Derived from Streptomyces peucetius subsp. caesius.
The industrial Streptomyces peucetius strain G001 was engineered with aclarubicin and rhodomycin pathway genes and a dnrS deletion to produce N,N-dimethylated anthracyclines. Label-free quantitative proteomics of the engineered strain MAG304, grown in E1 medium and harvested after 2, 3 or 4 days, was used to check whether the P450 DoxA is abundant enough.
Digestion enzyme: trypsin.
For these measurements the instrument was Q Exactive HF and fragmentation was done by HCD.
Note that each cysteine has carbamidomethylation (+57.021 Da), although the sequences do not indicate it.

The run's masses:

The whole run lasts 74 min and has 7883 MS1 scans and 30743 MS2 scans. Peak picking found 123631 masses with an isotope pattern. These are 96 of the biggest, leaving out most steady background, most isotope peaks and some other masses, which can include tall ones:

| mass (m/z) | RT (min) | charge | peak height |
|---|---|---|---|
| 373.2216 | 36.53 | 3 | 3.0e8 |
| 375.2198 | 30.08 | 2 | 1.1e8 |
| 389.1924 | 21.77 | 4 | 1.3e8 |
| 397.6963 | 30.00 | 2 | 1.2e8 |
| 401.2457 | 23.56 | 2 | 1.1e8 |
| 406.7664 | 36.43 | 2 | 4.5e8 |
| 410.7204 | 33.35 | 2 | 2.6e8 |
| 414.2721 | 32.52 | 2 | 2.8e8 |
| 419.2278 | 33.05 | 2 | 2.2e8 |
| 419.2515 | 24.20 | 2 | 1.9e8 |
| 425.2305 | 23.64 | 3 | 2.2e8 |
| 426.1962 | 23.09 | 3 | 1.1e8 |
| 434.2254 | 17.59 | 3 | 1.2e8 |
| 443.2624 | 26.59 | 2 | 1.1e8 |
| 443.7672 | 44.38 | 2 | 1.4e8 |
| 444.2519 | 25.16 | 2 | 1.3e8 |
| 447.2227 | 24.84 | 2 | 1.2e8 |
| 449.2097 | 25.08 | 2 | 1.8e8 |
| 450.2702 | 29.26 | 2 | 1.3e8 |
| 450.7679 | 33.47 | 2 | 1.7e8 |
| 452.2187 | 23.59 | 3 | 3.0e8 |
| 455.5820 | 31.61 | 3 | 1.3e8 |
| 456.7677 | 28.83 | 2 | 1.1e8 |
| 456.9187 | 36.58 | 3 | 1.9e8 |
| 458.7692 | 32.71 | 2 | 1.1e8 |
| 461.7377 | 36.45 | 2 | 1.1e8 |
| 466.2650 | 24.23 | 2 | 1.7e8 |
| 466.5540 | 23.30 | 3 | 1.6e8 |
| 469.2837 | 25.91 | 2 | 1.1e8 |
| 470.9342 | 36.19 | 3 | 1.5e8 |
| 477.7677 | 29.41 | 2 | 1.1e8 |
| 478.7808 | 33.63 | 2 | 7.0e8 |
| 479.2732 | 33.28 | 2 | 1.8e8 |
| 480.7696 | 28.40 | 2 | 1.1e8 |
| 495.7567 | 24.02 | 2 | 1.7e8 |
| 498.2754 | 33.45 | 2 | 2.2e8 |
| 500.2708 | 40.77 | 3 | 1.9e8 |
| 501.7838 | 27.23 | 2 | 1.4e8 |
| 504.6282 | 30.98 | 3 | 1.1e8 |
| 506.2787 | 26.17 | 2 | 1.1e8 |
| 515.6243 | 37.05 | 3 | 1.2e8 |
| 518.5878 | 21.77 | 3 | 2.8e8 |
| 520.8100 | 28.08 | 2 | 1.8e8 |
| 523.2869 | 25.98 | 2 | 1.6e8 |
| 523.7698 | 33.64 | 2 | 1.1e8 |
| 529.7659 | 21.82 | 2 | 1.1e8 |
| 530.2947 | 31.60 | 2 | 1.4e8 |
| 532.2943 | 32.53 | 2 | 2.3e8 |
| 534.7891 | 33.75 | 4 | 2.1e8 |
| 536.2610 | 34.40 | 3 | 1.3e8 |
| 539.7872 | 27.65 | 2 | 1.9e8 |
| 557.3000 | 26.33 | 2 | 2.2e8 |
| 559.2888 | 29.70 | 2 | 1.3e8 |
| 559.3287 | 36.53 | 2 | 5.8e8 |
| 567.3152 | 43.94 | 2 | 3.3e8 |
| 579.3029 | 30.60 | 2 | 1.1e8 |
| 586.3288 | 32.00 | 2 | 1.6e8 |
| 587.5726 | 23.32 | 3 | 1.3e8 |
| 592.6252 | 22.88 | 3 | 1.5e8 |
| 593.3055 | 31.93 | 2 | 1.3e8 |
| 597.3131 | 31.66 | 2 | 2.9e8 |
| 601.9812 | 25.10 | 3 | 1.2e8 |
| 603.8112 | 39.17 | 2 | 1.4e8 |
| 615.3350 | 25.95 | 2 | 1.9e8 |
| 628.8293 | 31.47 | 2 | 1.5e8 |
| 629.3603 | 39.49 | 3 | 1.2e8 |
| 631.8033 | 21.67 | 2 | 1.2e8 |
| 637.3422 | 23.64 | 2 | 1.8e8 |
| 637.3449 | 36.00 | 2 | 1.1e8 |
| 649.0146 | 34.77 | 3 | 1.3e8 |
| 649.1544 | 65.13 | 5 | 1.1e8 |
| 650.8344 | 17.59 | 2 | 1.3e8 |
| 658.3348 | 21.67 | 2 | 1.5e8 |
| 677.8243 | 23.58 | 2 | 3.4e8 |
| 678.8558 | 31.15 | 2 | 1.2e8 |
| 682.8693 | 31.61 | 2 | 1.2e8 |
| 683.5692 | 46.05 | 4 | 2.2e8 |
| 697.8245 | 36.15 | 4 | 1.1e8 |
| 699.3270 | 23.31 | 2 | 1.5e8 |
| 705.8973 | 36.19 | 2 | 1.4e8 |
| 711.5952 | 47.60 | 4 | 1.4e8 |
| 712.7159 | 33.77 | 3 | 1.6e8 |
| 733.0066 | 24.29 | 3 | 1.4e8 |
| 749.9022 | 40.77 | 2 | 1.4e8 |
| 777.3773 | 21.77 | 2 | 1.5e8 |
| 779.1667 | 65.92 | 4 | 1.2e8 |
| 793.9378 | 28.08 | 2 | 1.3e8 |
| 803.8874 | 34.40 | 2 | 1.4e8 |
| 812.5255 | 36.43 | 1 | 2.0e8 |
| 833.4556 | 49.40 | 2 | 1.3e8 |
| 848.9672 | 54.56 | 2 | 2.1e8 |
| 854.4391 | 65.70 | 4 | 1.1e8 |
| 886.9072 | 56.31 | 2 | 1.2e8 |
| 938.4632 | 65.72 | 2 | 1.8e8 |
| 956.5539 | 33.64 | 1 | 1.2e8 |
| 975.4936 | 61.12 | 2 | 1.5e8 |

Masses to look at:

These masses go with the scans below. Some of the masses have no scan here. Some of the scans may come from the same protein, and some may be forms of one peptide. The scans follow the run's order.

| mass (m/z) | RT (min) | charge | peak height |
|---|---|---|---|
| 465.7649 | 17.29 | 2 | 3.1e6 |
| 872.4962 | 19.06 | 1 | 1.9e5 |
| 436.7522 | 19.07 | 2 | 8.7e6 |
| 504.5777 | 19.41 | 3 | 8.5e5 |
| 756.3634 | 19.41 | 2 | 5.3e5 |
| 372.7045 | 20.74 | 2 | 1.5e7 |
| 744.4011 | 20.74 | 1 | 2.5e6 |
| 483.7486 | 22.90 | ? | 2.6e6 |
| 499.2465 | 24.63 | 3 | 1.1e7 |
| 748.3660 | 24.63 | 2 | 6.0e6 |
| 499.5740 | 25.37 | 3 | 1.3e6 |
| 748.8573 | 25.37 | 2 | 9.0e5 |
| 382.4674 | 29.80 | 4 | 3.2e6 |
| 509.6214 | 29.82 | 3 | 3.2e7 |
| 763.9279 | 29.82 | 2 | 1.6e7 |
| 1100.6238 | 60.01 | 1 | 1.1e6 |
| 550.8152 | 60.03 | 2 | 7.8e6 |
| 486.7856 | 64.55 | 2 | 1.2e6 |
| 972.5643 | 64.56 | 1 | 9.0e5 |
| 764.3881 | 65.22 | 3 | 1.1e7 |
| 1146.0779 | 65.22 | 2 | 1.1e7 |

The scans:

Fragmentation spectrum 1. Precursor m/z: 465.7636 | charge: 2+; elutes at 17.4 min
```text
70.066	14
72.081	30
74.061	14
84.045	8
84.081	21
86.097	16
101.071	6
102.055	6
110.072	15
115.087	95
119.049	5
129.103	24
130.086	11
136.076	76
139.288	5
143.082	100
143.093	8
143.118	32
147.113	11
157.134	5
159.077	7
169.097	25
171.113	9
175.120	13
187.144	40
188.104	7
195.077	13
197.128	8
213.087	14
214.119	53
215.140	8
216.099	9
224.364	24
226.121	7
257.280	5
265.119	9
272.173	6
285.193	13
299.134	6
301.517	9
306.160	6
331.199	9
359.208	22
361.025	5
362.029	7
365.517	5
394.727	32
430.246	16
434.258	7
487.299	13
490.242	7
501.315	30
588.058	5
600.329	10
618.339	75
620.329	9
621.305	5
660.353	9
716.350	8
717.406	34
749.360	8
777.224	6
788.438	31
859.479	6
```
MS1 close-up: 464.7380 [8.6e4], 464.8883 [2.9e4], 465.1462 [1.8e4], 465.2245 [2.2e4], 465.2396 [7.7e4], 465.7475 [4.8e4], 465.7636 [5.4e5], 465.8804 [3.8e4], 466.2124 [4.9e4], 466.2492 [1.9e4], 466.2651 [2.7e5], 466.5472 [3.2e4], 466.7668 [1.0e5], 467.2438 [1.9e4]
Assignments: y1 +K 147.113, y3 +PS 331.199, y4 +R 487.299, y5 +M 618.339, y6 +V 717.406, y6(2+) 359.208, y7 +A 788.438, y7(2+) 394.727, y8 +A 859.479, y8(2+) 430.246, b2 +AA 143.082, b3 +A 214.119, b6 +VMR 600.329, y1-H2O 129.103, y1-NH3 130.086, a2 115.087, internal AV-CO 143.118, internal AV 171.113, imm. P 70.066, imm. V 72.081, imm. K-NH3 84.081
Candidates, best first:
1. AAAVMRPSK | 0.99

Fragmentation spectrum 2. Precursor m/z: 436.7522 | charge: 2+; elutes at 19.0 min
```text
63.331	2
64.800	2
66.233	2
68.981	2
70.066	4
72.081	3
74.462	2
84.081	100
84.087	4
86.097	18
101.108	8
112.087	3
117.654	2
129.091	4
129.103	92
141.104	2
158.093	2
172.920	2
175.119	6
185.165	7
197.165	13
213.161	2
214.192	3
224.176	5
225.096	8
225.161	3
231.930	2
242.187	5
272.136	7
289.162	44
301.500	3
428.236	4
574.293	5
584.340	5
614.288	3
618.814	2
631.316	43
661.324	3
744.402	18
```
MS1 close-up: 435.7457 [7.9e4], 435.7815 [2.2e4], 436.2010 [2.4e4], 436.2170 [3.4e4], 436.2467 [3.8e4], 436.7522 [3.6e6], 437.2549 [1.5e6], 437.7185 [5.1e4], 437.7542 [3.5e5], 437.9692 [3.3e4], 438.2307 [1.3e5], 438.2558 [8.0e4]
Assignments: y1 +R 175.119, y2 +N 289.162, y5 +GID 574.293, y6 +G 631.316, y7 +L 744.402, b2 +KL 242.187, b6 584.340, y1-NH3 158.093, y2-NH3 272.136, y6-NH3 614.288, b2-H2O 224.176, b2-NH3 225.161, a1 101.108, a2 214.192, parent-NH3(2+) 428.236, imm. K-NH3 84.081, imm. L/I 86.097, imm. R-NH3 112.087
Candidates, best first:
1. KLGGIDNR | 0.99

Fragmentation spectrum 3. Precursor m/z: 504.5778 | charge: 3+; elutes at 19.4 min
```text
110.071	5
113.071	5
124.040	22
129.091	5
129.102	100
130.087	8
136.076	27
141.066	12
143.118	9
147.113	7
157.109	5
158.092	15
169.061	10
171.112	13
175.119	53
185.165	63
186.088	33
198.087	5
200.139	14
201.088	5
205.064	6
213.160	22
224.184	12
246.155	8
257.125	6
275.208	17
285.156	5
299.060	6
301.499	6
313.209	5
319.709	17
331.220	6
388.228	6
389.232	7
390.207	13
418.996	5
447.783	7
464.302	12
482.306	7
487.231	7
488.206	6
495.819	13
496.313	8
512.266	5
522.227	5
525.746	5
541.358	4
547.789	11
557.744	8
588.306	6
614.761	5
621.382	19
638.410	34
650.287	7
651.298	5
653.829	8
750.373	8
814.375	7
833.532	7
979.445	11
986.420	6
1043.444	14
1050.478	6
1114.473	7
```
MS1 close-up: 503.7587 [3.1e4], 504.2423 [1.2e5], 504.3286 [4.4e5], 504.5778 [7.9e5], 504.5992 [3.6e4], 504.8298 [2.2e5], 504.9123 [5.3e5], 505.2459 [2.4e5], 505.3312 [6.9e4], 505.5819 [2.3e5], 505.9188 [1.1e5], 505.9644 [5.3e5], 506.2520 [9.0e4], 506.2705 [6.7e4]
Assignments: y1 +K 147.113, y2 +K 275.208, y7 814.375, y9 +GD 986.420, y10 +G 1043.444, y10(2+) 522.227, y11 +A 1114.473, y11(2+) 557.744, y12(2+) +N 614.761, y13(2+) +A 650.287, b2 +IV 213.160, y1-H2O 129.102, y1-NH3 130.087, y7-CH4SO 750.373, y10-CH4SO 979.445, y11-CH4SO 1050.478, y11-CH4SO(2+) 525.746, a2 185.165, internal AGG 186.088, internal ANA 257.125, internal VAN 285.156, imm. Y 136.076
Candidates, best first:
1. IVANAGGDYM[Oxidation]GGDKK | 0.99

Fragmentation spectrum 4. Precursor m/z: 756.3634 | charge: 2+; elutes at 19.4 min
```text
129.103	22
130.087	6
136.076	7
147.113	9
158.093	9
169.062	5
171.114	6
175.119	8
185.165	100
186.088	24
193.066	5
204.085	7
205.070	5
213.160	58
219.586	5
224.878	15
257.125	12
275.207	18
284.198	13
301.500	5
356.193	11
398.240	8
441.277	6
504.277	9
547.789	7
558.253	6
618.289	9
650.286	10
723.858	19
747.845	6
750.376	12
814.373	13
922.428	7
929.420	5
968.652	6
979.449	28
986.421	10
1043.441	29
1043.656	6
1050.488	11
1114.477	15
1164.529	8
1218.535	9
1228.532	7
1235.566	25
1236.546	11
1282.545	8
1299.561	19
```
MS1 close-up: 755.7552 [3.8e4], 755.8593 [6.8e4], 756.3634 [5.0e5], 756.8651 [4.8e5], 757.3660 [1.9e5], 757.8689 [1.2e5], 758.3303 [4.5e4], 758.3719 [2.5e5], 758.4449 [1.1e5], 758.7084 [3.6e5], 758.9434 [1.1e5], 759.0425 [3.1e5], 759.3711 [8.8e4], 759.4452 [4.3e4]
Same neutral mass as scan 3, at another charge and at about the same time. Recurring here: that scan's b2, y1, y2, y7, y9, y10, y11 and y13(2+).
Assignments: y1 +K 147.113, y2 +K 275.207, y5 +GGD 504.277, y7 +YM[Oxidation] 814.373, y8 +D 929.420, y9 +G 986.421, y10 +G 1043.441, y11 +A 1114.477, y12 +N 1228.532, y13 +A 1299.561, y13(2+) 650.286, b2 +IV 213.160, b3 +A 284.198, b4 +N 398.240, y1-H2O 129.103, y1-NH3 130.087, y7-CH4SO 750.376, y9-CH4SO 922.428, y10-CH4SO 979.449, y11-CH4SO 1050.488, y12-CH4SO 1164.529, y13-CH4SO 1235.566, y13-NH3 1282.545, y13-CH4SO(2+) 618.289, a2 185.165, parent-NH3(2+) 747.845, internal AN-CO 158.093, internal VA 171.114, internal AN 186.088, internal ANA 257.125, internal VANA 356.193, imm. Y 136.076
Candidates, best first:
1. IVANAGGDYM[Oxidation]GGDKK | 0.99

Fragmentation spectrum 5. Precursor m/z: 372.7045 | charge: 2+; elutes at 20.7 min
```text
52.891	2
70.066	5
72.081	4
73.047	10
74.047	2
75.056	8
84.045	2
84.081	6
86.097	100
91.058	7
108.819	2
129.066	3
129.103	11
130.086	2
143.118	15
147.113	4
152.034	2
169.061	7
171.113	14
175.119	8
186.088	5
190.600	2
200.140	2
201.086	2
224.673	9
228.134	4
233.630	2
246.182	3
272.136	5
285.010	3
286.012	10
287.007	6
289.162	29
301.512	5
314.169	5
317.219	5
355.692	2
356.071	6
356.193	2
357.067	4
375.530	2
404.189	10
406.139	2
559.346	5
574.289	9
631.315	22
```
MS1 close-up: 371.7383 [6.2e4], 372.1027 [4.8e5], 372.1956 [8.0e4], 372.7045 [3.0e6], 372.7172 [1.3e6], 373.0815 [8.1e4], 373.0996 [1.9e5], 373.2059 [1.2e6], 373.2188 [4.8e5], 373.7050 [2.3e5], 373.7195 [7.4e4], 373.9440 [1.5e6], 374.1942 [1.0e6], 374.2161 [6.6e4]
Relative to scan 2, the neutral mass is about 128.10 Da lighter. Recurring here: that scan's y1, y2, y5 and y6.
Assignments: y1 +R 175.119, y2 +N 289.162, y3 +D 404.189, y5 +GI 574.289, y6 +G 631.315, b2 +LG 171.113, b3 +G 228.134, y2-NH3 272.136, a2 143.118, a3 200.140, imm. L/I 86.097
Candidates, best first:
1. LGGIDNR | 0.99

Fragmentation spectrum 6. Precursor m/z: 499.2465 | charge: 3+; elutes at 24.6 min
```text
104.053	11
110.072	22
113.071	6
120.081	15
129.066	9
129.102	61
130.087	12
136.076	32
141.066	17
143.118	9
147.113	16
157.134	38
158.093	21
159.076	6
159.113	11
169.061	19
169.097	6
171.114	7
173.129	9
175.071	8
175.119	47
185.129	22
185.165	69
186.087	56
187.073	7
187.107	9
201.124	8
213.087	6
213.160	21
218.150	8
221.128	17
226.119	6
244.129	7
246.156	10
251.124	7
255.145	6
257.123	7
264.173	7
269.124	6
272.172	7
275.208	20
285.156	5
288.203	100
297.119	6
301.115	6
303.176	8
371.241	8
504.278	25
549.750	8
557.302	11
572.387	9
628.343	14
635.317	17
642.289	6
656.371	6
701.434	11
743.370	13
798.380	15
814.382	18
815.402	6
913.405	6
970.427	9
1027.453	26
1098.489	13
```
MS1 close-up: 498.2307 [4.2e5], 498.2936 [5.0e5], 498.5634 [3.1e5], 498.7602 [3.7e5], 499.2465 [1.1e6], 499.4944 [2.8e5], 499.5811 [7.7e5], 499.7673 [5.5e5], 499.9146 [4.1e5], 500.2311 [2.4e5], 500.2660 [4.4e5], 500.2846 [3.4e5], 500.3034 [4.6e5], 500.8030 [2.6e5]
Against scan 3, this peptide measures about 15.99 Da lighter. Shared peaks include scan 3's b2, y1 and y2. Moved by the same mass, divided by the ion's charge: that scan's y7 to 798.380, y9 to 970.427, y10 to 1027.453, y11 to 1098.489, y11(2+) to 549.750.
Assignments: y1 +K 147.113, y2 +K 275.208, y5 +GGD 504.278, y6 +M 635.317, y7 +Y 798.380, y8 +D 913.405, y9 +G 970.427, y10 +G 1027.453, y11 +A 1098.489, y11(2+) 549.750, y13(2+) +AN 642.289, b2 +IV 213.160, y1-H2O 129.102, y1-NH3 130.087, y3-NH3(2+) 187.107, y5-NH3(2+) 244.129, a2 185.165, internal AGG 186.087, internal ANA 257.123, internal VAN 285.156, internal AGGD 301.115, imm. M 104.053, imm. Y 136.076
Candidates, best first:
1. IVANAGGDYMGGDKK | 0.99

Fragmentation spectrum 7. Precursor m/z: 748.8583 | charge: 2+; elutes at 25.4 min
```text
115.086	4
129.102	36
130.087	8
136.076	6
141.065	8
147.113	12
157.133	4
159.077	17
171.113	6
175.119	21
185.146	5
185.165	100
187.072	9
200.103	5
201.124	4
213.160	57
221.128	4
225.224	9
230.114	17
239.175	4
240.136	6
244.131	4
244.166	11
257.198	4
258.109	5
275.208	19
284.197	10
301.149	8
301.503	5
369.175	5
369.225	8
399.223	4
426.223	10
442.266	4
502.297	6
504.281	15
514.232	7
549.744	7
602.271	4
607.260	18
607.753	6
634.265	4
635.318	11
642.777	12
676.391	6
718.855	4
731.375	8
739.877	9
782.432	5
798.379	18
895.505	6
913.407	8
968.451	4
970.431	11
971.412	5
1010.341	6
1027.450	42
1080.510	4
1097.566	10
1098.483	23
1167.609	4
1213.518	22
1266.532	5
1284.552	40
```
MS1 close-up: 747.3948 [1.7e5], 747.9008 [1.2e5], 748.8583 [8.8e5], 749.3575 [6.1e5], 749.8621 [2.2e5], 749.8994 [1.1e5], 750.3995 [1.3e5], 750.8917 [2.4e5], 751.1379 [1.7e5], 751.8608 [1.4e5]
Compared with scan 6, this peptide measures about 0.98 Da heavier. Recurring here: that scan's y5, y6, y7, y8, y9, y10, y11 and y11(2+). Shifted by that mass, divided by the ion's charge: that scan's y13(2+) to 642.777.
Assignments: y1 +K 147.113, y2 +K 275.208, y5 +GGD 504.281, y6 +M 635.318, y7 +Y 798.379, y8 +D 913.407, y9 +G 970.431, y10 +G 1027.450, y10(2+) 514.232, y11 +A 1098.483, y11(2+) 549.744, y12 +N[Deamidated] 1213.518, y12(2+) 607.260, y13 +A 1284.552, y13(2+) 642.777, b2 +IV 213.160, b3 +A 284.197, b4 +N[Deamidated] 399.223, y1-H2O 129.102, y1-NH3 130.087, y2-H2O 257.198, y13-H2O 1266.532, y13-NH3(2+) 634.265, a2 185.165, internal AN[Deamidated]-CO 159.077, internal VA 171.113, internal AN[Deamidated] 187.072, internal DK 244.131, internal AN[Deamidated]A 258.109, internal GDK 301.149, imm. Y 136.076
Candidates, best first:
1. IVAN[Deamidated]AGGDYMGGDKK | 0.99

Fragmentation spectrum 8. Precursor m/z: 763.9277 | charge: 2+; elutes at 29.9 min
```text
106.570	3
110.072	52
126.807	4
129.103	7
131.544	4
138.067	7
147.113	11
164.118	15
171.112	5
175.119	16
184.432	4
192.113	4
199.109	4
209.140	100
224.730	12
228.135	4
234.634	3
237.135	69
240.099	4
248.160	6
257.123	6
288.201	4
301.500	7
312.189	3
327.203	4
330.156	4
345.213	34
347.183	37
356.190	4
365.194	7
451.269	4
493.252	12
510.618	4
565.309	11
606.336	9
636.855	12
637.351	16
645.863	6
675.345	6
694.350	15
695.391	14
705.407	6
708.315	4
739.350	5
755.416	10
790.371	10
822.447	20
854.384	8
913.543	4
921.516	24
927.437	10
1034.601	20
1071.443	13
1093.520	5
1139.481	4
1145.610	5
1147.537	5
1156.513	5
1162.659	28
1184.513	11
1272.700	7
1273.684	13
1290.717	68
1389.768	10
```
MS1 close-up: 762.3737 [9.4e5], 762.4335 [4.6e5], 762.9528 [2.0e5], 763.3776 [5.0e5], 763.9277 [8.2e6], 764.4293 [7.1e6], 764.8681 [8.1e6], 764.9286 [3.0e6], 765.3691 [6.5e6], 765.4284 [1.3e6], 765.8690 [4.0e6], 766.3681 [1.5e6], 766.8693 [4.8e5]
Assignments: y1 +R 175.119, y2 +L 288.201, y3 +Y 451.269, y4 +N 565.309, y5 +E 694.350, y6 +K 822.447, y7 +V 921.516, y8 +L 1034.601, y9 +Q 1162.659, y10 +Q 1290.717, y10(2+) 645.863, y11(2+) +V 695.391, b2 +HV 237.135, b3 +Q 365.194, b4 +Q 493.252, b5 +L 606.336, b6 +V 705.407, y10-H2O 1272.700, y10-NH3 1273.684, y10-H2O(2+) 636.855, y10-NH3(2+) 637.351, b3-H2O 347.183, a2 209.140, parent-NH3(2+) 755.416, internal VQ 228.135, internal QQ 257.123, internal VQQ 356.190, imm. H 110.072
Candidates, best first:
1. HVQQLVKENYLR | 0.99

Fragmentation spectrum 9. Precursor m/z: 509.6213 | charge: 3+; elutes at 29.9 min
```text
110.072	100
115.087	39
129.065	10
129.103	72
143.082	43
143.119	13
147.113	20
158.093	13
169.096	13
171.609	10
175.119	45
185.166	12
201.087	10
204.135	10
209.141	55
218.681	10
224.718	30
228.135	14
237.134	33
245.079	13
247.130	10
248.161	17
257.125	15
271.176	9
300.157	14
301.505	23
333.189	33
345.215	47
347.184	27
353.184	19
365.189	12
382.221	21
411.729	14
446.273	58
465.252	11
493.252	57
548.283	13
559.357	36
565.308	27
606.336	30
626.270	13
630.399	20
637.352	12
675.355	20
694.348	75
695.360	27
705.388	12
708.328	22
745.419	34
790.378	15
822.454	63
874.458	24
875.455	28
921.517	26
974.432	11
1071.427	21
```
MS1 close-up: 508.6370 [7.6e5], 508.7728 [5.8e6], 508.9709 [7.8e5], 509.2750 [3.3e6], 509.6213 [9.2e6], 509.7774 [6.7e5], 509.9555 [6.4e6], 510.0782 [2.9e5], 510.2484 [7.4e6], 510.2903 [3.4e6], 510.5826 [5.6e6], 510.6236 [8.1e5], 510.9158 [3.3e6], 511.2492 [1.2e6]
Same neutral mass as scan 8, at another charge and at about the same time. The peaks in common include scan 8's b3, b4, b5, y1, y4, y5, y6 and y7.
Assignments: y1 +R 175.119, y4 +NYL 565.308, y5 +E 694.348, y6 +K 822.454, y6(2+) 411.729, y7 +V 921.517, b2 +HV 237.134, b3 +Q 365.189, b4 +Q 493.252, b4(2+) 247.130, b5 +L 606.336, y1-NH3 158.093, y2-NH3 271.176, y4-NH3 548.283, y10-NH3(2+) 637.352, b3-H2O 347.184, a2 209.141, internal VQ 228.135, internal QQ 257.125, imm. H 110.072
Candidates, best first:
1. HVQQLVKENYLR | 0.99

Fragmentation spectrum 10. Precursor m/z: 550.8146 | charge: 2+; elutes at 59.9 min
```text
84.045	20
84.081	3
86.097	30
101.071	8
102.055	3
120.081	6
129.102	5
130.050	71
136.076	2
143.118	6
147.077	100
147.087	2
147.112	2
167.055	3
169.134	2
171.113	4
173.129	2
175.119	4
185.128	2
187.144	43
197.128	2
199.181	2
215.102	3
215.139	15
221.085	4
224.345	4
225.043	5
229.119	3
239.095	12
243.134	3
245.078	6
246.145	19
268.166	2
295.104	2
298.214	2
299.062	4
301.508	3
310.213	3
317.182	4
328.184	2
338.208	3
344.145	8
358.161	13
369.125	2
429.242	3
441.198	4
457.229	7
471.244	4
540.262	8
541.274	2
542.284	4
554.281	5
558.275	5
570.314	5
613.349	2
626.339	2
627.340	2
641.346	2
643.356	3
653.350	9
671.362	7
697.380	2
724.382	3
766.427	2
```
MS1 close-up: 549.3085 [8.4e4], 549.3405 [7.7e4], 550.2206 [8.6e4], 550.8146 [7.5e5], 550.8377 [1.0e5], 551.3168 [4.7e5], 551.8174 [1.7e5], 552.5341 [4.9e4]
Assignments: y1 +Q 147.077, y2 +V 246.145, y3 +A 317.182, b2 +TI 215.139, b5 +VDE 558.275, b6 +L 671.362, y1-NH3 130.050, y2-NH3 229.119, b2-H2O 197.128, b5-H2O 540.262, b6-H2O 653.350, a2 187.144, internal AV-CO 143.118, internal AV 171.113, internal IA 185.128, internal VD 215.102, internal EL 243.134, internal DE 245.078, internal LIA 298.214, internal IVD 328.184, internal VDE 344.145, internal DEL 358.161, internal IVDE 457.229, internal DELI 471.244, imm. E-H2O 84.045, imm. L/I 86.097, imm. Q 101.071, imm. E 102.055
Candidates, best first:
1. TIVDELIAVQ | 0.99

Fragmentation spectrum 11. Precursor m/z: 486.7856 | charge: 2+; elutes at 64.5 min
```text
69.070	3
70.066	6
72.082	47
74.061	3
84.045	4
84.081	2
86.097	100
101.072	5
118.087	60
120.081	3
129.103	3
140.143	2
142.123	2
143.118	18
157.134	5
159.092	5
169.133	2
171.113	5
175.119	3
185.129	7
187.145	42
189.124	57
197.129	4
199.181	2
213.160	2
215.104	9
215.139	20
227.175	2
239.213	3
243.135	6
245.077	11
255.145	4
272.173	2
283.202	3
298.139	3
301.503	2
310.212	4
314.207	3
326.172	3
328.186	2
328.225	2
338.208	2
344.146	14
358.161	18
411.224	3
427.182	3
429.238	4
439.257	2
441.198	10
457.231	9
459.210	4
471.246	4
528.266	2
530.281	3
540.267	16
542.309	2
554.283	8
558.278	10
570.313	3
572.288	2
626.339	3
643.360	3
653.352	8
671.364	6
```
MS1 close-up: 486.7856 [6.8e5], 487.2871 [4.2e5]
Against scan 10, this peptide measures about 128.06 Da lighter. Shared peaks include scan 10's b2, b5 and b6. Shifted by that mass: that scan's y2 to 118.087 (y1 here), y3 to 189.124 (y2 here).
Assignments: y1 +V 118.087, y2 +A 189.124, b2 +TI 215.139, b3 +V 314.207, b4 +D 429.238, b5 +E 558.278, b6 +L 671.364, y2-H2O 171.113, b2-H2O 197.129, b4-H2O 411.224, b5-H2O 540.267, b6-H2O 653.352, a1 74.061, a2 187.145, a5 530.281, internal IA-CO 157.134, internal IA 185.129, internal LI-CO 199.181, internal IV 213.160, internal VD 215.104, internal LI 227.175, internal EL 243.135, internal DE 245.077, internal IVD 328.186, internal VDE 344.146, internal DEL 358.161, internal IVDE 457.231, internal DELI 471.246, imm. V 72.082, imm. E-H2O 84.045, imm. L/I 86.097
Candidates, best first:
1. TIVDELIAV | 0.99

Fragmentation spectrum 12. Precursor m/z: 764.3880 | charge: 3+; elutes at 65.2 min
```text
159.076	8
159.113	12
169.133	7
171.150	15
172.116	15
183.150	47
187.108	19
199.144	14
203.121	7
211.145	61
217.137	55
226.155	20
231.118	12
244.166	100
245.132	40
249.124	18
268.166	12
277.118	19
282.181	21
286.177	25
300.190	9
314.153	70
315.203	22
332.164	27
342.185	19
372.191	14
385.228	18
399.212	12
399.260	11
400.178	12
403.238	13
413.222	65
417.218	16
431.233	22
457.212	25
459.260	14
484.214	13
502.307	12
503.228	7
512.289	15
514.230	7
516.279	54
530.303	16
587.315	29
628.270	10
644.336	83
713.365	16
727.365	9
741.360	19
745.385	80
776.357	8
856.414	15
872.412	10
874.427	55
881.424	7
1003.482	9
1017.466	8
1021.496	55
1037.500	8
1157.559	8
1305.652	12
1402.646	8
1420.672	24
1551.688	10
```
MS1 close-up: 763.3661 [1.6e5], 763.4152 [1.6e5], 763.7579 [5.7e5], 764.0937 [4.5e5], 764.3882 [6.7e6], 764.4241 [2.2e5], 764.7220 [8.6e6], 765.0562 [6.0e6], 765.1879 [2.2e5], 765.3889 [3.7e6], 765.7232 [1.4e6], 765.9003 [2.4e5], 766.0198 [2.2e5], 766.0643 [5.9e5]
Assignments: y2 +PK 244.166, y3 +A 315.203, y5 +GS 459.260, y6 +G 516.279, y7 +A 587.315, y8 +G 644.336, y9 +T 745.385, y10 +E 874.427, y11 +F 1021.496, y15 1305.652, y16 +N[Deamidated] 1420.672, y17(2+) +M 776.357, y19(2+) +PL 881.424, b2 +ML 245.132, b3 +S 332.164, b4 +V 431.233, b5 +V 530.303, b12 1157.559, y2-H2O 226.155, y10-H2O 856.414, y11-H2O 1003.482, b3-H2O 314.153, b4-H2O 413.222, b5-H2O 512.289, a2 217.137, a4 403.238, a5 502.307, internal TG 159.076, internal SV-CO 159.113, internal VV-CO 171.150, internal PL-CO 183.150, internal SV 187.108, internal VV 199.144, internal PL 211.145, internal FE-CO 249.124, internal SVV-H2O 268.166, internal FE 277.118, internal LSV-H2O 282.181, internal SVV 286.177, internal LSV 300.190, internal PLM 342.185, internal LSVV 399.260, internal PLMN[Deamidated] 457.212, internal PLMN[Deamidated]G 514.230
Candidates, best first:
1. MLSVVPLMN[Deamidated]GGGLFETGAGGSAPK | 0.98

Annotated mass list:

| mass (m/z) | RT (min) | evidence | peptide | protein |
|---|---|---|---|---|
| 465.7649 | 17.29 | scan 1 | AAAVMRPSK | Isocitrate dehydrogenase [NADP] (A0ABY6I0M4) |
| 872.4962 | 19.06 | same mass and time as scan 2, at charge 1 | KLGGIDNR | Isocitrate dehydrogenase [NADP] (A0ABY6I0M4) |
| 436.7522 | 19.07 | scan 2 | KLGGIDNR | Isocitrate dehydrogenase [NADP] (A0ABY6I0M4) |
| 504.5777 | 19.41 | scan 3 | IVANAGGDYM[Oxidation]GGDKK | - |
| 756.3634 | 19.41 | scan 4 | IVANAGGDYM[Oxidation]GGDKK | - |
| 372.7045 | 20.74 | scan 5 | LGGIDNR | Isocitrate dehydrogenase [NADP] (A0ABY6I0M4) |
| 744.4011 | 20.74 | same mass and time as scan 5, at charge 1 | LGGIDNR | Isocitrate dehydrogenase [NADP] (A0ABY6I0M4) |
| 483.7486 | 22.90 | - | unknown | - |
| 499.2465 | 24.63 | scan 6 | IVANAGGDYMGGDKK | - |
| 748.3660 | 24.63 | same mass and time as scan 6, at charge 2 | IVANAGGDYMGGDKK | - |
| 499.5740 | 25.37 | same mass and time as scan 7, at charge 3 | IVAN[Deamidated]AGGDYMGGDKK | - |
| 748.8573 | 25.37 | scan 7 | IVAN[Deamidated]AGGDYMGGDKK | - |
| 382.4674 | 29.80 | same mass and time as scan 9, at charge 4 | HVQQLVKENYLR | Isocitrate dehydrogenase [NADP] (A0ABY6I0M4) |
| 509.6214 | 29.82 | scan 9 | HVQQLVKENYLR | Isocitrate dehydrogenase [NADP] (A0ABY6I0M4) |
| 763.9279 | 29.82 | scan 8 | HVQQLVKENYLR | Isocitrate dehydrogenase [NADP] (A0ABY6I0M4) |
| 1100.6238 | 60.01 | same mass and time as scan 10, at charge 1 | TIVDELIAVQ | Isocitrate dehydrogenase [NADP] (A0ABY6I0M4) |
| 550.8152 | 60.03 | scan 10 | TIVDELIAVQ | Isocitrate dehydrogenase [NADP] (A0ABY6I0M4) |
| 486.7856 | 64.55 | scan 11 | TIVDELIAV | Isocitrate dehydrogenase [NADP] (A0ABY6I0M4) |
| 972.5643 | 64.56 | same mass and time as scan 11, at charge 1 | TIVDELIAV | Isocitrate dehydrogenase [NADP] (A0ABY6I0M4) |
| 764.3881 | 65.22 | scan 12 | MLSVVPLMN[Deamidated]GGGLFETGAGGSAPK | Isocitrate dehydrogenase [NADP] (A0ABY6I0M4) |
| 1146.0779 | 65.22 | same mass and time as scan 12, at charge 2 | MLSVVPLMN[Deamidated]GGGLFETGAGGSAPK | Isocitrate dehydrogenase [NADP] (A0ABY6I0M4) |

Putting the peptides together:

- Scans 1, 2, 5, 8, 9, 10, 11 and 12: 7 peptides of Isocitrate dehydrogenase [NADP] (OGH68_02870, A0ABY6I0M4). These scans cover residues 563-598, 648-655, 695-704 and 721-729 of its 739 residues.